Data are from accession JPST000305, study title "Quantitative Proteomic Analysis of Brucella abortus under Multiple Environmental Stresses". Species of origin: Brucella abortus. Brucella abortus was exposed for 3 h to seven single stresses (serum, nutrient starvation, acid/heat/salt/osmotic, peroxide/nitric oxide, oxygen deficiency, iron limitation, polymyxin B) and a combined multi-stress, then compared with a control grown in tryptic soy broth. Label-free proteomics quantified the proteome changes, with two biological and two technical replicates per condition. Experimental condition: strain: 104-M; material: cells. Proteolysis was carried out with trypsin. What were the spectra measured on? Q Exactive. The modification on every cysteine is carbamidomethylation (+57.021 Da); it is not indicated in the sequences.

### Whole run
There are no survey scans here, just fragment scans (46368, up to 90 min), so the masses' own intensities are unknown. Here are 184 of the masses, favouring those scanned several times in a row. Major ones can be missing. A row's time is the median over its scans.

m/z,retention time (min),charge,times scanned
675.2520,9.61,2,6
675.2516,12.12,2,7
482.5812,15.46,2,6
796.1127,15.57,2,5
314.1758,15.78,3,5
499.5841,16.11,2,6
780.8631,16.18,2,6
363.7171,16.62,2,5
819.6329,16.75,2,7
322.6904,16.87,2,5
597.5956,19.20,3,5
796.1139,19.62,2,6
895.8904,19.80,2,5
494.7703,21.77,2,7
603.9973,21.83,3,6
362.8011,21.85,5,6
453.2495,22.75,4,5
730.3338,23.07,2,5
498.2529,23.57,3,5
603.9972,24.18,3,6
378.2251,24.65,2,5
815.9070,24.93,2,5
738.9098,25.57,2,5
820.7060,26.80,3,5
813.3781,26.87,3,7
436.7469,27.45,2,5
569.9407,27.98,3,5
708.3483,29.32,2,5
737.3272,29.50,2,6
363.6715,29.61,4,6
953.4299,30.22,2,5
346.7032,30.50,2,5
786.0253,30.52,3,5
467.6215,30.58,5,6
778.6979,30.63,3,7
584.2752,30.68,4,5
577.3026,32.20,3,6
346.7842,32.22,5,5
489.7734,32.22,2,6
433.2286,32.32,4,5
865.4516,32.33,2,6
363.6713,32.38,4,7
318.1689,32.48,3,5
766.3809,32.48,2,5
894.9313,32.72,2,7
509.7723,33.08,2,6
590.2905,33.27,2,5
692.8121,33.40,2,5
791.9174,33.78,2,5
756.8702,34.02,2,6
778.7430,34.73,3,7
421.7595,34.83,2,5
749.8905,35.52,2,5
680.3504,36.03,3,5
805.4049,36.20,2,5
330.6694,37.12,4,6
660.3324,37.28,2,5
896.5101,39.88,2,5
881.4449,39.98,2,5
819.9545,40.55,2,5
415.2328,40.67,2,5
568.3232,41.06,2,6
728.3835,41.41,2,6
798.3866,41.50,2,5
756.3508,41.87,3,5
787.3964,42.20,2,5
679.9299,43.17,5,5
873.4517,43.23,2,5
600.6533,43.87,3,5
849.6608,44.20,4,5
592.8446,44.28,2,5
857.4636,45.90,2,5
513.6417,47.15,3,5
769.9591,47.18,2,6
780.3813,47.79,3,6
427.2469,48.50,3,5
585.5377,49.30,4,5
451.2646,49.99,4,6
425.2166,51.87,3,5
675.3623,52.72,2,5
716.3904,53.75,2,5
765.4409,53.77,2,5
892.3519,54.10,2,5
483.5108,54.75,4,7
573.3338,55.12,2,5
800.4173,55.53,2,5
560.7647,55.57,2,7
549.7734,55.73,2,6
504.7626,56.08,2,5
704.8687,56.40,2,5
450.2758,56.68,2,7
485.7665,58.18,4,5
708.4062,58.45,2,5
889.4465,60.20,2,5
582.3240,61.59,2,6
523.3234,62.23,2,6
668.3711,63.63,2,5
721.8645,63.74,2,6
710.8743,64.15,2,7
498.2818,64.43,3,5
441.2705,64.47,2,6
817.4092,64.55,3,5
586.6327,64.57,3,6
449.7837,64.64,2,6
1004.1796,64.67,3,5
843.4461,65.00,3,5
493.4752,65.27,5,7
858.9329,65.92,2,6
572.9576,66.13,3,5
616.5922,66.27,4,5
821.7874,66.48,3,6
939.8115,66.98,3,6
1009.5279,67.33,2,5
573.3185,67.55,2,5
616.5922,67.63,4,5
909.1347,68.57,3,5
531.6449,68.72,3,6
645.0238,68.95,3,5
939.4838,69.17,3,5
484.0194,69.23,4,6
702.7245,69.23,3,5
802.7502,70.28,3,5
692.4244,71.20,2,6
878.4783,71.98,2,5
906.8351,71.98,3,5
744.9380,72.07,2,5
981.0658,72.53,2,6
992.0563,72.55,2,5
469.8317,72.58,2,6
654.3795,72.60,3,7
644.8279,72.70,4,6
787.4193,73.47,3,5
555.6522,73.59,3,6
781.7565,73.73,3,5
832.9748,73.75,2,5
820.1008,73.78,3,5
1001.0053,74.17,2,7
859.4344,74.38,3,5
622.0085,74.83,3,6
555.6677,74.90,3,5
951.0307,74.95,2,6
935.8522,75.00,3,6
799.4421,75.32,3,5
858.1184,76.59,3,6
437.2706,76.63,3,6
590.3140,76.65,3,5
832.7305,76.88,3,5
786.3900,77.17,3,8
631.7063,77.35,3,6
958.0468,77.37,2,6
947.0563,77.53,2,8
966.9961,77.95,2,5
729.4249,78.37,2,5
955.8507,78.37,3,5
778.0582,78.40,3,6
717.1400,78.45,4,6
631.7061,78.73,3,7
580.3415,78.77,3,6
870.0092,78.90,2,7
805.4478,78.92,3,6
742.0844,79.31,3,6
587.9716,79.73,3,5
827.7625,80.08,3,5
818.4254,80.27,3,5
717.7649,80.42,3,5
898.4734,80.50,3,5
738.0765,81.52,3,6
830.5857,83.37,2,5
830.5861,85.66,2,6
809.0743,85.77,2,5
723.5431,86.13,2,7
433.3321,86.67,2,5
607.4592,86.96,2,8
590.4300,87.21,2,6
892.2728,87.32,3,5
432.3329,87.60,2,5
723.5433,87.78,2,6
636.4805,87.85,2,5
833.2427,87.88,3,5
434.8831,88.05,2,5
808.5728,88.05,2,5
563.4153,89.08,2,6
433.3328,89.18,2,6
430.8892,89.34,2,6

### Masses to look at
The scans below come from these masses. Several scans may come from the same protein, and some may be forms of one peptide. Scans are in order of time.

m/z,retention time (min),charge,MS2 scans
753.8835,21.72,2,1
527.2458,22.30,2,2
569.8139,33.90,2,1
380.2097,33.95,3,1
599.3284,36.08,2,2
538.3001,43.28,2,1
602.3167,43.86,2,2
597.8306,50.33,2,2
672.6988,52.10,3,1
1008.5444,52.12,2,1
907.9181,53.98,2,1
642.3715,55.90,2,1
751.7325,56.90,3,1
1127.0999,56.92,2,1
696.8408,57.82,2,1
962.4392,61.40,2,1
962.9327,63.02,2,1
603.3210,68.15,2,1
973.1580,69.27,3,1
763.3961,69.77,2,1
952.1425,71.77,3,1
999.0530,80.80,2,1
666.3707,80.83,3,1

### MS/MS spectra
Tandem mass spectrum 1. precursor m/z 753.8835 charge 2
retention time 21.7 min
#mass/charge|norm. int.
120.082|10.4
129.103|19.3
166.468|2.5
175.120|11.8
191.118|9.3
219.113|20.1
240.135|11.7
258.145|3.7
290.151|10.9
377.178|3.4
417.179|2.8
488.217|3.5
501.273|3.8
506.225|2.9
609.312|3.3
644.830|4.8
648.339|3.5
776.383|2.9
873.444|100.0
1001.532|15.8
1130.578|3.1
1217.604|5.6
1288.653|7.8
Peaks accounted for:
mz,ion
873.44,y8
219.11,b2
1001.53,y9
175.12,y1
240.14,int EK-18
290.15,b3
120.08,imm F
191.12,a2
1288.65,y12
1217.60,b12
644.83,y12(2+)
501.27,y9(2+)
258.15,int EK
648.34,y6
488.22,b5-18
377.18,b4
609.31,b12(2+)
1130.58,y10
776.38,y7
506.23,b5
Candidate: FAASEKPQSVTADR, 0.99

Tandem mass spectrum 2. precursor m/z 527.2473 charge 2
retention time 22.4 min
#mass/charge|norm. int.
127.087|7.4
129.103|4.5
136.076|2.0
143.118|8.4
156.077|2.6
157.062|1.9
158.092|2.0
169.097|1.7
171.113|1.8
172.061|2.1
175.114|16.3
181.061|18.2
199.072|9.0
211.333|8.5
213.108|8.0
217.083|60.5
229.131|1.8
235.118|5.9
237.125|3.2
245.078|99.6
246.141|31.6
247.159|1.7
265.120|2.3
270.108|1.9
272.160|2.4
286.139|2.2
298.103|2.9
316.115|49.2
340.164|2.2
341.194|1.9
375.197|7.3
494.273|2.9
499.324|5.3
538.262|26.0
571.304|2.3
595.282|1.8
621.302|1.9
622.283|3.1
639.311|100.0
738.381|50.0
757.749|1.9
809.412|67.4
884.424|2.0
Peaks accounted for:
mz,ion
639.31,y5
245.08,b2
809.41,y7
217.08,a2
738.38,y6
316.12,b3
538.26,y4
143.12,int AV-28
375.20,y3
237.13,int TY-28
622.28,y5-17
298.10,b3-18
272.16,int AVT
265.12,int TY
136.08,imm Y
158.09,y1-17
621.30,y5-18
229.13,y2-17
171.11,int AV
Candidate: DEAVTYEAR, 0.99

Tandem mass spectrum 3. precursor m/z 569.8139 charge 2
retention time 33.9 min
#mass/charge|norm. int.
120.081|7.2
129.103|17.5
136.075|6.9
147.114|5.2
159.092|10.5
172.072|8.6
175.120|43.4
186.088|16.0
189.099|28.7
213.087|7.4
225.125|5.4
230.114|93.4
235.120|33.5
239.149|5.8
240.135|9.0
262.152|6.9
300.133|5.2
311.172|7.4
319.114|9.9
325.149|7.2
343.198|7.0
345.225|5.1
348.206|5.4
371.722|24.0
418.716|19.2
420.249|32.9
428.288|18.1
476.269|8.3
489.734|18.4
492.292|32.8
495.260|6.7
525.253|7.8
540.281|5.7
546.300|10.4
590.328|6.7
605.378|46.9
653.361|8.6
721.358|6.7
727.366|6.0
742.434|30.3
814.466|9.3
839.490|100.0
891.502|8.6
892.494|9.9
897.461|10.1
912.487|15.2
Peaks accounted for:
mz,ion
839.49,y7
605.38,y5
175.12,y1
235.12,int PH
420.25,y7(2+)
492.29,y4
742.43,y6
371.72,y6(2+)
186.09,int GQ
172.07,b3
120.08,imm F
348.21,int PHI
300.13,b4
345.23,y3
Candidate: GGGQPHIFAVR, 0.99

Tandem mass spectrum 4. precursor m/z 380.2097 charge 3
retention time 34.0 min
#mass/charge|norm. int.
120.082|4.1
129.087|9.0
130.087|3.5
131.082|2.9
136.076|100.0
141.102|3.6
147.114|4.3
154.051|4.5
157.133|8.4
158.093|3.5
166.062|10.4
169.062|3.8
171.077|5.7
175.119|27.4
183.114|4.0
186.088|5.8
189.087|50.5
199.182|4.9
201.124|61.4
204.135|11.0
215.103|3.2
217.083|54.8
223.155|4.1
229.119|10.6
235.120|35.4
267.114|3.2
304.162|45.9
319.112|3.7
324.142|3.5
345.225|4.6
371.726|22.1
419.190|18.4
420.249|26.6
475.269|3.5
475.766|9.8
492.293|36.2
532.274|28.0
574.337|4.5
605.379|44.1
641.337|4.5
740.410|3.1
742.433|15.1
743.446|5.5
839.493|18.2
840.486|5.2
The same neutral mass as scan 3, at another charge and at about the same time. Shared peaks include that scan's y1, y3, y4, y5, y6, y6(2+), y7 and y7(2+).
Peaks accounted for:
mz,ion
605.38,y5
492.29,y4
175.12,y1
420.25,y7(2+)
371.73,y6(2+)
839.49,y7
742.43,y6
475.77,y8-17(2+)
129.09,y2-17(2+)
345.23,y3
120.08,imm F
158.09,y1-17
475.27,y4-17
Candidate: GGGQPHIFAVR, 0.99

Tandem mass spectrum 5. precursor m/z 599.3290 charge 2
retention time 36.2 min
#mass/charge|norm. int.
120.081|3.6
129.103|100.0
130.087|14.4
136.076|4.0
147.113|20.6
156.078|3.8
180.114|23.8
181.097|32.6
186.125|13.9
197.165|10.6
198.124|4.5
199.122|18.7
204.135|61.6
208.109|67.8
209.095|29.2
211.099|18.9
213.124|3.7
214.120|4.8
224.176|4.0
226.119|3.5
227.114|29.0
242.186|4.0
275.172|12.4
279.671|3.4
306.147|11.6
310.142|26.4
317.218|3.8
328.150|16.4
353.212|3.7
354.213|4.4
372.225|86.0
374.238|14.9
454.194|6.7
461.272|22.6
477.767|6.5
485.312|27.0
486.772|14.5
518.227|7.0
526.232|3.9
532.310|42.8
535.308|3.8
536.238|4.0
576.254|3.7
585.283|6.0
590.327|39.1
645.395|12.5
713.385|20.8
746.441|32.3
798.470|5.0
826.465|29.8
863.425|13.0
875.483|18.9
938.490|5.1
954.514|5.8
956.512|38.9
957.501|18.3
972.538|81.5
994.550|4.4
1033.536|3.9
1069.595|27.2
Peaks accounted for:
mz,ion
129.10,y1-18
972.54,y10
208.11,b2-18
204.14,y2
532.31,y6
590.33,precursor-18(2+)
746.44,y8
209.10,b2-17
1069.60,y11
310.14,int PET-18
461.27,y5
147.11,y1
875.48,y9
328.15,int PET
374.24,y4
486.77,y10(2+)
130.09,y1-17
186.13,y2-18
863.43,b9-18
645.40,y7
306.15,b3-17
477.77,y10-18(2+)
198.12,a2
536.24,b5-17
1033.54,b11-18
317.22,y3
226.12,b2
Candidate: QPPETIASGLGK, 0.99
Another precursor seems to contribute: KLEGGLDLPAGK (2+, m/z 599.35): b2 242.19, y3 275.17, y4 372.23, y5 485.31, b7 713.39, b8 826.47, y10 956.51

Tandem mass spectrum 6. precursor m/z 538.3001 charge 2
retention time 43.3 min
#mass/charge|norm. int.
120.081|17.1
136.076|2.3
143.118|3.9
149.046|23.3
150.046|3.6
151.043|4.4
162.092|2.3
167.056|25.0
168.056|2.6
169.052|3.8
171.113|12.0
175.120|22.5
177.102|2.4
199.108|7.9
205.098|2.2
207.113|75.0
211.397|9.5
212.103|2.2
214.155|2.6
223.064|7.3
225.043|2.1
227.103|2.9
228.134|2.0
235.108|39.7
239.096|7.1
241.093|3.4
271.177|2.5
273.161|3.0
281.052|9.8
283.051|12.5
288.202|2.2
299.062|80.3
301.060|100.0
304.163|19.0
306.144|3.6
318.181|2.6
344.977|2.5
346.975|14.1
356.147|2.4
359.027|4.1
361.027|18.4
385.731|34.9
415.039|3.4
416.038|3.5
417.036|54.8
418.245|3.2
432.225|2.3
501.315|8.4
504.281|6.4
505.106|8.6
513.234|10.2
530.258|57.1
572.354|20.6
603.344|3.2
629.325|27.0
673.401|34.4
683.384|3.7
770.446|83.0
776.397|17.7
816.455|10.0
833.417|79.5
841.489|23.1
Peaks accounted for:
mz,ion
770.45,y7
207.11,a2
235.11,b2
385.73,y7(2+)
673.40,y6
841.49,y8
175.12,y1
572.35,y5
120.08,imm F
501.32,y4
306.14,b3
271.18,y2-17
288.20,y2
Candidate: SFAPTANVLR, 0.99

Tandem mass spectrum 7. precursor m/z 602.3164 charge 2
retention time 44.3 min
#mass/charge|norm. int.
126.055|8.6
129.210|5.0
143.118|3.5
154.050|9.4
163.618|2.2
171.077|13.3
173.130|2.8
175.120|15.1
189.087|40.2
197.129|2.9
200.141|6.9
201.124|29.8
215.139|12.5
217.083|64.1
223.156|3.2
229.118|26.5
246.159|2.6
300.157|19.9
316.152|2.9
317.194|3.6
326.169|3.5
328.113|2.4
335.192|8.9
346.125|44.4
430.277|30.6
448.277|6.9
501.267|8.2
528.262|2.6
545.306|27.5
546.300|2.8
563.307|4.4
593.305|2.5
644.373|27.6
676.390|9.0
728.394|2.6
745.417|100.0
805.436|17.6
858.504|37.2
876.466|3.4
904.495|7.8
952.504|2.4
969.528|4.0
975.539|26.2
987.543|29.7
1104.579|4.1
Peaks accounted for:
mz,ion
745.42,y7
217.08,b2
346.13,b3
189.09,a2
858.50,y8
430.28,y4
201.12,int TV
987.54,y9
644.37,y6
545.31,y5
229.12,int DL
300.16,int DLA
175.12,y1
215.14,int IT
969.53,y9-18
317.19,y3
197.13,int IT-18
316.15,int TVD
173.13,int TV-28
246.16,y2
728.39,y7-17
593.31,precursor-18(2+)
328.11,b3-18
Candidate: SEEITVDLAAR, 0.99

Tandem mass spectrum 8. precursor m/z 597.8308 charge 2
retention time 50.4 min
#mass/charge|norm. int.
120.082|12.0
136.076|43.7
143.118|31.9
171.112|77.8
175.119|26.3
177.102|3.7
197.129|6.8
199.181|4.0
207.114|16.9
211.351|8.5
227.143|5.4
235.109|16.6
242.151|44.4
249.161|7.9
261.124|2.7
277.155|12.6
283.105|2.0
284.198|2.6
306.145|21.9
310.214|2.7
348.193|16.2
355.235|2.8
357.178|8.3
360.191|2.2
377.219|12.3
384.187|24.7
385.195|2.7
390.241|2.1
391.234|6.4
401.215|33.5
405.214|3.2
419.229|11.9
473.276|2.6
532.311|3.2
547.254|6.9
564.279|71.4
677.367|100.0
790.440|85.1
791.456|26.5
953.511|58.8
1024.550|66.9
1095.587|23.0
Peaks accounted for:
mz,ion
677.37,y5
790.44,y6
171.11,b2
564.28,y4
1024.55,y8
953.51,y7
242.15,b3
136.08,imm Y
401.22,y3
143.12,a2
175.12,y1
384.19,y3-17
1095.59,y9
306.15,int AAY
207.11,int AY-28
235.11,int AY
348.19,int AYL
277.16,int YL
377.22,a4
419.23,int AAYL
249.16,int YL-28
547.25,y4-17
405.21,b4
261.12,int YP
390.24,int YLL
Candidate: VAAYLLYPER, 0.99

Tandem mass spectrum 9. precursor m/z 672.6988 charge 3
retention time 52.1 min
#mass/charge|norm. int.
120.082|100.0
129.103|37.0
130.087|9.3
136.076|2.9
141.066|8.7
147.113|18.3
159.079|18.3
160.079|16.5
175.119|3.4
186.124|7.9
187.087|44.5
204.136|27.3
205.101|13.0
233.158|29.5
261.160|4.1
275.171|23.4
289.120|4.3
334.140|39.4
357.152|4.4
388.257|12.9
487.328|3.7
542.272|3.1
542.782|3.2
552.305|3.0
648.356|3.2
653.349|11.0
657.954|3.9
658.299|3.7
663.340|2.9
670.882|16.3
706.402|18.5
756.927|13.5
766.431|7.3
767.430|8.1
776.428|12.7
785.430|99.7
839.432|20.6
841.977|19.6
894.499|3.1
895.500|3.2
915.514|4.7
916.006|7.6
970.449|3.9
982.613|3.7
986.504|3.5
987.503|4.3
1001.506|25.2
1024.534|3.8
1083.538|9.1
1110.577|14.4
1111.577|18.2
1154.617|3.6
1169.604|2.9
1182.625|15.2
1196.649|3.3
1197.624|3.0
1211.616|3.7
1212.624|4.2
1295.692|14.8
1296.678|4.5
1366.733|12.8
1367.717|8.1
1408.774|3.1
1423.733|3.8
Peaks accounted for:
mz,ion
120.08,imm F
785.43,y16(2+)
334.14,b3
129.10,y1-18
204.14,y2
275.17,y3
841.98,y17(2+)
706.40,y14(2+)
147.11,y1
159.08,a2
670.88,y13(2+)
756.93,y15(2+)
388.26,y4
776.43,y16-18(2+)
130.09,y1-17
186.12,y2-18
915.51,y18(2+)
261.16,int FI
982.61,y9
487.33,y5
Candidate: GEFIGTAGSVDRPEIVLAGK, 0.99

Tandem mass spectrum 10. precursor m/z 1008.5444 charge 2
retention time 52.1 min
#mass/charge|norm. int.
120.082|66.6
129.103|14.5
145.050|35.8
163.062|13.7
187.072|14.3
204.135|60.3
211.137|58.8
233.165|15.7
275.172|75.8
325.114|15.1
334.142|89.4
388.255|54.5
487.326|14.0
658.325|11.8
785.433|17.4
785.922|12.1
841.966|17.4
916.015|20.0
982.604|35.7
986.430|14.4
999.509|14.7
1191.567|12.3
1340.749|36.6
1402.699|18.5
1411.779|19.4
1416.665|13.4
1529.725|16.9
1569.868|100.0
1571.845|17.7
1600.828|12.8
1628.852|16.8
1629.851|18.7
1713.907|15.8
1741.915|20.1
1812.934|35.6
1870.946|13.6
The same neutral mass as scan 9, at another charge and at about the same time. Shared peaks include that scan's b3, y2, y3, y4, y5, y9, y16(2+) and y17(2+).
Peaks accounted for:
mz,ion
1569.87,y16
334.14,b3
275.17,y3
120.08,imm F
204.14,y2
388.26,y4
1340.75,y13
982.60,y9
1812.93,b18
1741.92,b17
1411.78,y14
1629.85,b16 iso1
785.43,y16(2+)
841.97,y17(2+)
1628.85,b16
129.10,y1-18
187.07,b2
487.33,y5
1416.67,b14
1600.83,a16
658.33,b7-18
Candidate: GEFIGTAGSVDRPEIVLAGK, 0.99

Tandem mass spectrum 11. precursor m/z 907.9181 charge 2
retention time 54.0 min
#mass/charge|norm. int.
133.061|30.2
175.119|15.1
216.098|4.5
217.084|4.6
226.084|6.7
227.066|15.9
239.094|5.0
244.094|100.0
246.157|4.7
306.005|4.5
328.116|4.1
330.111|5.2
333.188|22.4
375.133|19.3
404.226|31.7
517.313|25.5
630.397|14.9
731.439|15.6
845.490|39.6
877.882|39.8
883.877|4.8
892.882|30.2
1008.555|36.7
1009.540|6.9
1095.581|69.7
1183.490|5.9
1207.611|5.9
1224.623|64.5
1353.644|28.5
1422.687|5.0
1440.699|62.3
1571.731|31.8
Peaks accounted for:
mz,ion
244.09,b2
1095.58,y10
1224.62,y11
1440.70,y13
845.49,y8
1008.56,y9
1571.73,y14
404.23,y4
1353.64,y12
517.31,y5
333.19,y3
375.13,b3
227.07,b2-17
731.44,y7
175.12,y1
630.40,y6
226.08,b2-18
1207.61,y11-17
1422.69,y13-18
246.16,y2
217.08,int SE
216.10,a2
Candidate: DQMSEESYNTLLASAR, 0.99

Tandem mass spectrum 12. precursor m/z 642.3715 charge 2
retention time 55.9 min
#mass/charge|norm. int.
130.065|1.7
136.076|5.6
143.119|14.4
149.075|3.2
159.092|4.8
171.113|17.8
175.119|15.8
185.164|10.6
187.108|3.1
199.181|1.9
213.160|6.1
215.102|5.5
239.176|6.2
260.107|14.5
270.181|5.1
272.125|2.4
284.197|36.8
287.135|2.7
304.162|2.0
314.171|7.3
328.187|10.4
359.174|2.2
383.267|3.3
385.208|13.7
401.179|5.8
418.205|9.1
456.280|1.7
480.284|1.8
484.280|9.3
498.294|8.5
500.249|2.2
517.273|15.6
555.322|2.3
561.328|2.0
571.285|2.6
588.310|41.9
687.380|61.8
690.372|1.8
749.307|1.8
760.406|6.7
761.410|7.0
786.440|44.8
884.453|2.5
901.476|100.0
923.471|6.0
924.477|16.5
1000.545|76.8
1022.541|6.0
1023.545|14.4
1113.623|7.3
Peaks accounted for:
mz,ion
901.48,y8
1000.55,y9
687.38,y6
588.31,y5
284.20,b3
171.11,b2
175.12,y1
517.27,y4
143.12,a2
385.21,int DVVA
185.16,int IV-28
328.19,int IVD
418.21,y3
498.29,b5
314.17,int VDV
1113.62,y10
213.16,int IV
401.18,y3-17
215.10,int VD
270.18,int VVA
383.27,b4
187.11,int VD-28
287.14,y2-17
571.29,y5-17
884.45,y8-17
500.25,y4-17
304.16,y2
480.28,b5-18
Candidate: GLIVDVVAVNER, 0.99

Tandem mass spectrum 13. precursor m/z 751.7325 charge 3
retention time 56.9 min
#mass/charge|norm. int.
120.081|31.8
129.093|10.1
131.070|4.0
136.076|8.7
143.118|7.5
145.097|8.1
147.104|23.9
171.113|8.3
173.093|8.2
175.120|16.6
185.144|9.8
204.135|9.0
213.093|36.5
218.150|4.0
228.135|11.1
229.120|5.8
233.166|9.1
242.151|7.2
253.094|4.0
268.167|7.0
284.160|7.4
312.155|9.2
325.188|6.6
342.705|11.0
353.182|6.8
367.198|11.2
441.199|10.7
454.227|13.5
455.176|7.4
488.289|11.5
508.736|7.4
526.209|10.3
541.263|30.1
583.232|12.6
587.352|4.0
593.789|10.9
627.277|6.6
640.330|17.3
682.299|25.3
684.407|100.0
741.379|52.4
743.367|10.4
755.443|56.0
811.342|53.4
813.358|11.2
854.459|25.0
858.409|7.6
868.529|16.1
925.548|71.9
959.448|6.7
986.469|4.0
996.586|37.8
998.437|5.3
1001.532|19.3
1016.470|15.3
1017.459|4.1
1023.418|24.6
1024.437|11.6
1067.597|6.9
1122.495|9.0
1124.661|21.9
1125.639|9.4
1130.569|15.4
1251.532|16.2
Peaks accounted for:
mz,ion
684.41,y6
925.55,y9
755.44,y7
996.59,y10
1124.66,y12
175.12,y1
868.53,y8
1016.47,b11
488.29,y4
228.14,int GLG
342.71,y6(2+)
173.09,b2
145.10,a2
242.15,int LGA
268.17,int APV
959.45,b10
627.28,b7-18
587.35,y5
Candidate: TATN(deam)GQASVQGLGAAGLAPVAIER, 0.90

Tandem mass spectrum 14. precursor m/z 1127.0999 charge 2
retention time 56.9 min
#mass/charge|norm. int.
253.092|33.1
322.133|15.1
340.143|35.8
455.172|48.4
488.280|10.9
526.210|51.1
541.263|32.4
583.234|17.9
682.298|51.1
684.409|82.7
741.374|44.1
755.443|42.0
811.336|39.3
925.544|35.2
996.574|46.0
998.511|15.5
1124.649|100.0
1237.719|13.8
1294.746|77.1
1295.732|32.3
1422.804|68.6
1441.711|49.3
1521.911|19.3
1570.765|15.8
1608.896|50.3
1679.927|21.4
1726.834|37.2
The same neutral mass as scan 13, in a different charge state and at about the same time. Recurring here: that scan's y4, y6, y7, y9, y10 and y12.
Peaks accounted for:
mz,ion
1124.65,y12
684.41,y6
1294.75,y14
1422.80,y15
1608.90,y17
996.57,y10
755.44,y7
925.54,y9
1679.93,y18
1237.72,y13
488.28,y4
Candidate: TATN(deam)GQASVQGLGAAGLAPVAIER, 0.85

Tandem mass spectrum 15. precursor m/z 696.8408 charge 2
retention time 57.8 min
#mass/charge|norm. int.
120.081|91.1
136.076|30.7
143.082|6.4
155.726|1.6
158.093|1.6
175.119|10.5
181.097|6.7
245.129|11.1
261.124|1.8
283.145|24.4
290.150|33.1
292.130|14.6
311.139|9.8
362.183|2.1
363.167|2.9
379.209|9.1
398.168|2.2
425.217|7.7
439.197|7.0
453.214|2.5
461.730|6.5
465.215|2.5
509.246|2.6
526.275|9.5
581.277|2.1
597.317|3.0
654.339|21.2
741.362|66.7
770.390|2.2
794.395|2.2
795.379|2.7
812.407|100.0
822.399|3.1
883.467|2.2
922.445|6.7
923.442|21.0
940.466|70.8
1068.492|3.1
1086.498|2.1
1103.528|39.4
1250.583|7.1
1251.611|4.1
Peaks accounted for:
mz,ion
812.41,y8
120.08,imm F
940.47,y9
741.36,y7
1103.53,y10
290.15,b3
136.08,imm Y
283.15,int FY-28
654.34,y6
923.44,y9-17
292.13,int YQ
175.12,y1
311.14,int FY
526.28,y4
379.21,y3
425.22,a4
439.20,int FYQ
922.45,y9-18
461.73,y9-18(2+)
143.08,b2
597.32,y5
363.17,int YQA
795.38,y8-17
509.25,y4-17
453.21,b4
794.40,y8-18
362.18,y3-17
1086.50,y10-17
581.28,b5
158.09,y1-17
Candidate: AAFYQASGAFGFR, 0.99

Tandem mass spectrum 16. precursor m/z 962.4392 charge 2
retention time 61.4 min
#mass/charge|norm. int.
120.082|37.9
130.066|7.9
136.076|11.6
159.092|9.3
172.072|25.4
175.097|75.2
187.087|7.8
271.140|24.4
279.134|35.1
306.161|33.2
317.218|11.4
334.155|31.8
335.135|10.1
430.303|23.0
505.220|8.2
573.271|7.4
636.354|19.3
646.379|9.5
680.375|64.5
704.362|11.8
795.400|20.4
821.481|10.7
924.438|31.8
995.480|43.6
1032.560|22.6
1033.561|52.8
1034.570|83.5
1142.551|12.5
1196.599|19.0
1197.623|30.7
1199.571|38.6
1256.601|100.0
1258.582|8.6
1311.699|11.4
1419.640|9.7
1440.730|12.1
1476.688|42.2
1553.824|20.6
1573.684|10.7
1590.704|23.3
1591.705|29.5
Peaks accounted for:
mz,ion
1256.60,y12
680.38,y6
995.48,y9
1476.69,y14
1199.57,y11
120.08,imm F
306.16,a2
334.16,b2
924.44,y8
1591.71,y15 iso1
172.07,int NG
1590.70,y15
795.40,y7
1142.55,y10
136.08,imm Y
1573.68,y15-17
335.14,int NGY
1419.64,y13
159.09,imm W
505.22,b4
Candidate: FWNGYGGFAEDGSYVVR, 0.99

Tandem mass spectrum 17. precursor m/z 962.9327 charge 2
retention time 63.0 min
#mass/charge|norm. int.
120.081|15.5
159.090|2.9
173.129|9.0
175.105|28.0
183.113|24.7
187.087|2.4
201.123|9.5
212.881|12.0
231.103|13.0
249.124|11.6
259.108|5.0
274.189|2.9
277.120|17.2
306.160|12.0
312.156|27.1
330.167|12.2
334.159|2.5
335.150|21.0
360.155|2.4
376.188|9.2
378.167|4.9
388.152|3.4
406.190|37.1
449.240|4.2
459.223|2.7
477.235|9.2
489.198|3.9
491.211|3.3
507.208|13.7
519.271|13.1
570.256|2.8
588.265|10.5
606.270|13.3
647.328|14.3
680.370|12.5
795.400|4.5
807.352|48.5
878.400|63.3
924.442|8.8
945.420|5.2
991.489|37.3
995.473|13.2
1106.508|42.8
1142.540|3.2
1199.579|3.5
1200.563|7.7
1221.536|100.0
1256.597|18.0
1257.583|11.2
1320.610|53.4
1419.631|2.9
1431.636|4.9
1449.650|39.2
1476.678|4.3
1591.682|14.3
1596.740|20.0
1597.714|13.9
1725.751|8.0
Relative to scan 16, this peptide measures about 0.99 Da heavier. Shared peaks include that scan's y7, y8, y9, y10, y11, y12, y13 and y14. Moved by the same mass: that scan's y15 to 1591.68.
Peaks accounted for:
mz,ion
1256.60,y12
120.08,imm F
1591.68,y15
995.47,y9
680.37,y6
306.16,a2
924.44,y8
795.40,y7
1476.68,y14
1199.58,y11
1142.54,y10
159.09,imm W
274.19,y2
1419.63,y13
334.16,b2
Candidate: FWN(deam)GYGGFAEDGSYVVR, 0.90

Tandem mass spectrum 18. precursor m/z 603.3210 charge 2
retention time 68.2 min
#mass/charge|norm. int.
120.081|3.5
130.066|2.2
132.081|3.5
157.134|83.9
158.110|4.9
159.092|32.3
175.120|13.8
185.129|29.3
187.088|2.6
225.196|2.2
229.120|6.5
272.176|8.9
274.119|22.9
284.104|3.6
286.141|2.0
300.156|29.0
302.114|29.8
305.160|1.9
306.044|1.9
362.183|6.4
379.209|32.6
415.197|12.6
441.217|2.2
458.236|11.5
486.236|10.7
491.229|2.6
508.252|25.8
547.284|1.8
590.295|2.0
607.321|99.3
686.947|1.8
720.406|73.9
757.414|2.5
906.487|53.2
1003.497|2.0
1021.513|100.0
Peaks accounted for:
mz,ion
1021.51,y8
607.32,y5
157.13,a2
720.41,y6
906.49,y7
379.21,y3
159.09,imm W
302.11,int DW
185.13,b2
300.16,b3
508.25,y4
274.12,int DW-28
175.12,y1
415.20,int IDW
486.24,b4
229.12,int ID
362.18,y3-17
120.08,imm F
491.23,y4-17
590.30,y5-17
1003.50,y8-18
286.14,int VEG
305.16,y2-17
Candidate: AIDWIVEGFR, 0.99

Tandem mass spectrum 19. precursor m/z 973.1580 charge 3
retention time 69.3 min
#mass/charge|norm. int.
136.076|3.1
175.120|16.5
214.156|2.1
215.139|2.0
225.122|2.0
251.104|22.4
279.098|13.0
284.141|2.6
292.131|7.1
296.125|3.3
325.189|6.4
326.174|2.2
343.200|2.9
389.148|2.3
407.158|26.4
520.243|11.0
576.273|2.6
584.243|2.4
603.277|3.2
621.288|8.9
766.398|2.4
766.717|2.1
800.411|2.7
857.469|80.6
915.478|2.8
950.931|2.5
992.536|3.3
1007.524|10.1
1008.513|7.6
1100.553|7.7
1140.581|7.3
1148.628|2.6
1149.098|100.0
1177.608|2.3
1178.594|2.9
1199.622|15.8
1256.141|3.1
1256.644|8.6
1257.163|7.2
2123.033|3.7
Peaks accounted for:
mz,ion
1149.10,y20(2+)
857.47,y15(2+)
407.16,b3
251.10,a2
175.12,y1
1199.62,y21(2+)
279.10,b2
520.24,b4
1007.52,y18(2+)
621.29,b5
1256.64,y22(2+) iso1
1100.55,y19(2+)
1140.58,y20-17(2+)
292.13,int YQ
325.19,int QLT-18
992.54,y8
603.28,b5-18
1256.14,y22(2+)
136.08,imm Y
343.20,int QLT
284.14,int PW
389.15,b3-18
215.14,int LT
Candidate: DYQLTPWANDPVTNRPGEAIYILDR, 0.90

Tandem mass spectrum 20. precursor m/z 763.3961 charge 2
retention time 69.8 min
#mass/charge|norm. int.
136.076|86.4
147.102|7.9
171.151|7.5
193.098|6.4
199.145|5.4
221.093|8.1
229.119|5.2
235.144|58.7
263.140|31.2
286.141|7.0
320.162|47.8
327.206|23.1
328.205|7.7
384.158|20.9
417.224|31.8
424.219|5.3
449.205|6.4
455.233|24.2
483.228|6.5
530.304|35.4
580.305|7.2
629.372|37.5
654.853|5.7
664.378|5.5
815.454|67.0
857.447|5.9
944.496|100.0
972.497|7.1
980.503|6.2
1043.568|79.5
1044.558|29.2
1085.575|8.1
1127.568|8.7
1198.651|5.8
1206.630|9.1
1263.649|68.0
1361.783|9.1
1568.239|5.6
Peaks accounted for:
mz,ion
944.50,y8
136.08,imm Y
1043.57,y9
1263.65,y11
815.45,y7
235.14,a2
320.16,b3
629.37,y6
530.30,y5
417.22,y4
263.14,b2
455.23,a4
384.16,int YGY
1206.63,y10
221.09,int YG
483.23,b4
449.21,int GYVE
193.10,int YG-28
229.12,int VE
Candidate: VYGYVEWVLGNAR, 0.99

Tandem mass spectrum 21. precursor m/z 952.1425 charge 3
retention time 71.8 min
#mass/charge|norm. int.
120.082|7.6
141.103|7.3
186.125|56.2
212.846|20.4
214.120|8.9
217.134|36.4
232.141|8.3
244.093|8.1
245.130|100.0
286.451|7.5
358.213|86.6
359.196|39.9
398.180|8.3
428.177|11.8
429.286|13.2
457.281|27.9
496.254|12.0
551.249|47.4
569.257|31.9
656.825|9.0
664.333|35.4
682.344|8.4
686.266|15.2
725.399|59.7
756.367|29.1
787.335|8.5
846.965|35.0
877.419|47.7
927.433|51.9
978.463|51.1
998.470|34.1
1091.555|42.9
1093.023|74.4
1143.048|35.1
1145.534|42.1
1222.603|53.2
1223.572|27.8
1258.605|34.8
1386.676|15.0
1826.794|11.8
Peaks accounted for:
mz,ion
358.21,int PFI
1093.02,y20(2+)
186.13,a2
927.43,y8
1145.53,y10
359.20,y3
1258.61,y11
998.47,y9
756.37,y6
457.28,int VPFI
686.27,int PSQDEE
1386.68,y13
496.25,y4
428.18,int PSQD
656.83,y12-17(2+)
214.12,b2
398.18,int PYH
120.08,imm F
Candidate: NVPFIVPSQDEELGALFAGNPYHPDK, 0.90

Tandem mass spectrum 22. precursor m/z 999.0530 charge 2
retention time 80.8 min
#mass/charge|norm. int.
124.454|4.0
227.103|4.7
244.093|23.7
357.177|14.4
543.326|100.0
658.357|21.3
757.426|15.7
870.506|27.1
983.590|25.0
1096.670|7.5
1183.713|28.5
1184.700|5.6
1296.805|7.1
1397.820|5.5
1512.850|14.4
Peaks accounted for:
mz,ion
543.33,y5
1183.71,y11
870.51,y8
983.59,y9
244.09,b2
658.36,y6
757.43,y7
1512.85,y14
357.18,b3
1096.67,y10
1296.81,y12
1397.82,y13
Candidate: DQLQDTLSLLLVDPSLAR, 0.99

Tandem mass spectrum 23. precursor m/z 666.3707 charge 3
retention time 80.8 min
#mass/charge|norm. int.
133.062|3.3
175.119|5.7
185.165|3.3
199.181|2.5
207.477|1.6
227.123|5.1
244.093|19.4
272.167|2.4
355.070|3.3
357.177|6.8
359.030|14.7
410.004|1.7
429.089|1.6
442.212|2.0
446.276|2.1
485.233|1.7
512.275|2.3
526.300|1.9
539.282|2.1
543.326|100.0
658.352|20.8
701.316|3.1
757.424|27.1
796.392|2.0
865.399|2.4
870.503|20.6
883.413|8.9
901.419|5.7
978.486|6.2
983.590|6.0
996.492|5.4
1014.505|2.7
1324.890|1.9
The same neutral mass as scan 22, in a different charge state and at about the same time. Shared peaks include that scan's b2, b3, y5, y6, y7, y8 and y9.
Peaks accounted for:
mz,ion
543.33,y5
757.42,y7
658.35,y6
870.50,y8
244.09,b2
883.41,b8-18
357.18,b3
983.59,y9
175.12,y1
901.42,b8
996.49,b9-18
701.32,b6
1014.51,b9
272.17,y5(2+)
446.28,y4
796.39,b7-18
526.30,y5-17
485.23,b4
Candidate: DQLQDTLSLLLVDPSLAR, 0.99

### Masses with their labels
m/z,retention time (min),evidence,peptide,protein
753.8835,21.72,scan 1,FAASEKPQSVTADR,Cyclic beta 1-2 glucan synthetase (Q57FR0)
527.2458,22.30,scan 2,DEAVTYEAR,Cyclic beta 1-2 glucan synthetase (Q57FR0)
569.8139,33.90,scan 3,GGGQPHIFAVR,Cyclic beta 1-2 glucan synthetase (Q57FR0)
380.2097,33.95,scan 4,GGGQPHIFAVR,Cyclic beta 1-2 glucan synthetase (Q57FR0)
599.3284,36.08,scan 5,QPPETIASGLGK,Cyclic beta 1-2 glucan synthetase (Q57FR0)
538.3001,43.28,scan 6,SFAPTANVLR,Cyclic beta 1-2 glucan synthetase (Q57FR0)
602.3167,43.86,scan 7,SEEITVDLAAR,Cyclic beta 1-2 glucan synthetase (Q57FR0)
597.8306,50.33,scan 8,VAAYLLYPER,Cyclic beta 1-2 glucan synthetase (Q57FR0)
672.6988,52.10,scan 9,GEFIGTAGSVDRPEIVLAGK,Cyclic beta 1-2 glucan synthetase (Q57FR0)
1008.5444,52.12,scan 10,GEFIGTAGSVDRPEIVLAGK,Cyclic beta 1-2 glucan synthetase (Q57FR0)
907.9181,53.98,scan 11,DQMSEESYNTLLASAR,Cyclic beta 1-2 glucan synthetase (Q57FR0)
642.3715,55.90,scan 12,GLIVDVVAVNER,Cyclic beta 1-2 glucan synthetase (Q57FR0)
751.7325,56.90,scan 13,TATN(deam)GQASVQGLGAAGLAPVAIER,Cyclic beta 1-2 glucan synthetase (Q57FR0)
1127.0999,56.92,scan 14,TATN(deam)GQASVQGLGAAGLAPVAIER,Cyclic beta 1-2 glucan synthetase (Q57FR0)
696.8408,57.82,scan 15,AAFYQASGAFGFR,Cyclic beta 1-2 glucan synthetase (Q57FR0)
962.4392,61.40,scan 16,FWNGYGGFAEDGSYVVR,Cyclic beta 1-2 glucan synthetase (Q57FR0)
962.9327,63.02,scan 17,FWN(deam)GYGGFAEDGSYVVR,Cyclic beta 1-2 glucan synthetase (Q57FR0)
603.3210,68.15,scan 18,AIDWIVEGFR,Cyclic beta 1-2 glucan synthetase (Q57FR0)
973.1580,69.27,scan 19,DYQLTPWANDPVTNRPGEAIYILDR,Cyclic beta 1-2 glucan synthetase (Q57FR0)
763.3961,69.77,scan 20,VYGYVEWVLGNAR,Cyclic beta 1-2 glucan synthetase (Q57FR0)
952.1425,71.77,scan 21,NVPFIVPSQDEELGALFAGNPYHPDK,Cyclic beta 1-2 glucan synthetase (Q57FR0)
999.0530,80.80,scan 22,DQLQDTLSLLLVDPSLAR,Cyclic beta 1-2 glucan synthetase (Q57FR0)
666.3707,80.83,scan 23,DQLQDTLSLLLVDPSLAR,Cyclic beta 1-2 glucan synthetase (Q57FR0)

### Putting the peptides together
- Scans 1, 2, 3, 4, 5, 6, 7, 8, 9, 10, 11, 12, 13, 14, 15, 16, 17, 18, 19, 20, 21, 22 and 23: 18 peptides of Cyclic beta 1-2 glucan synthetase (BruAb1_0108, Q57FR0). These scans cover residues 1866-1875, 1879-1890, 1933-1944, 1955-1964, 1967-1977, 1979-1994, 2011-2021, 2026-2049, 2074-2090, 2129-2153, 2158-2176, 2224-2236, 2239-2264, 2271-2304 and 2407-2437 of its 2867 residues.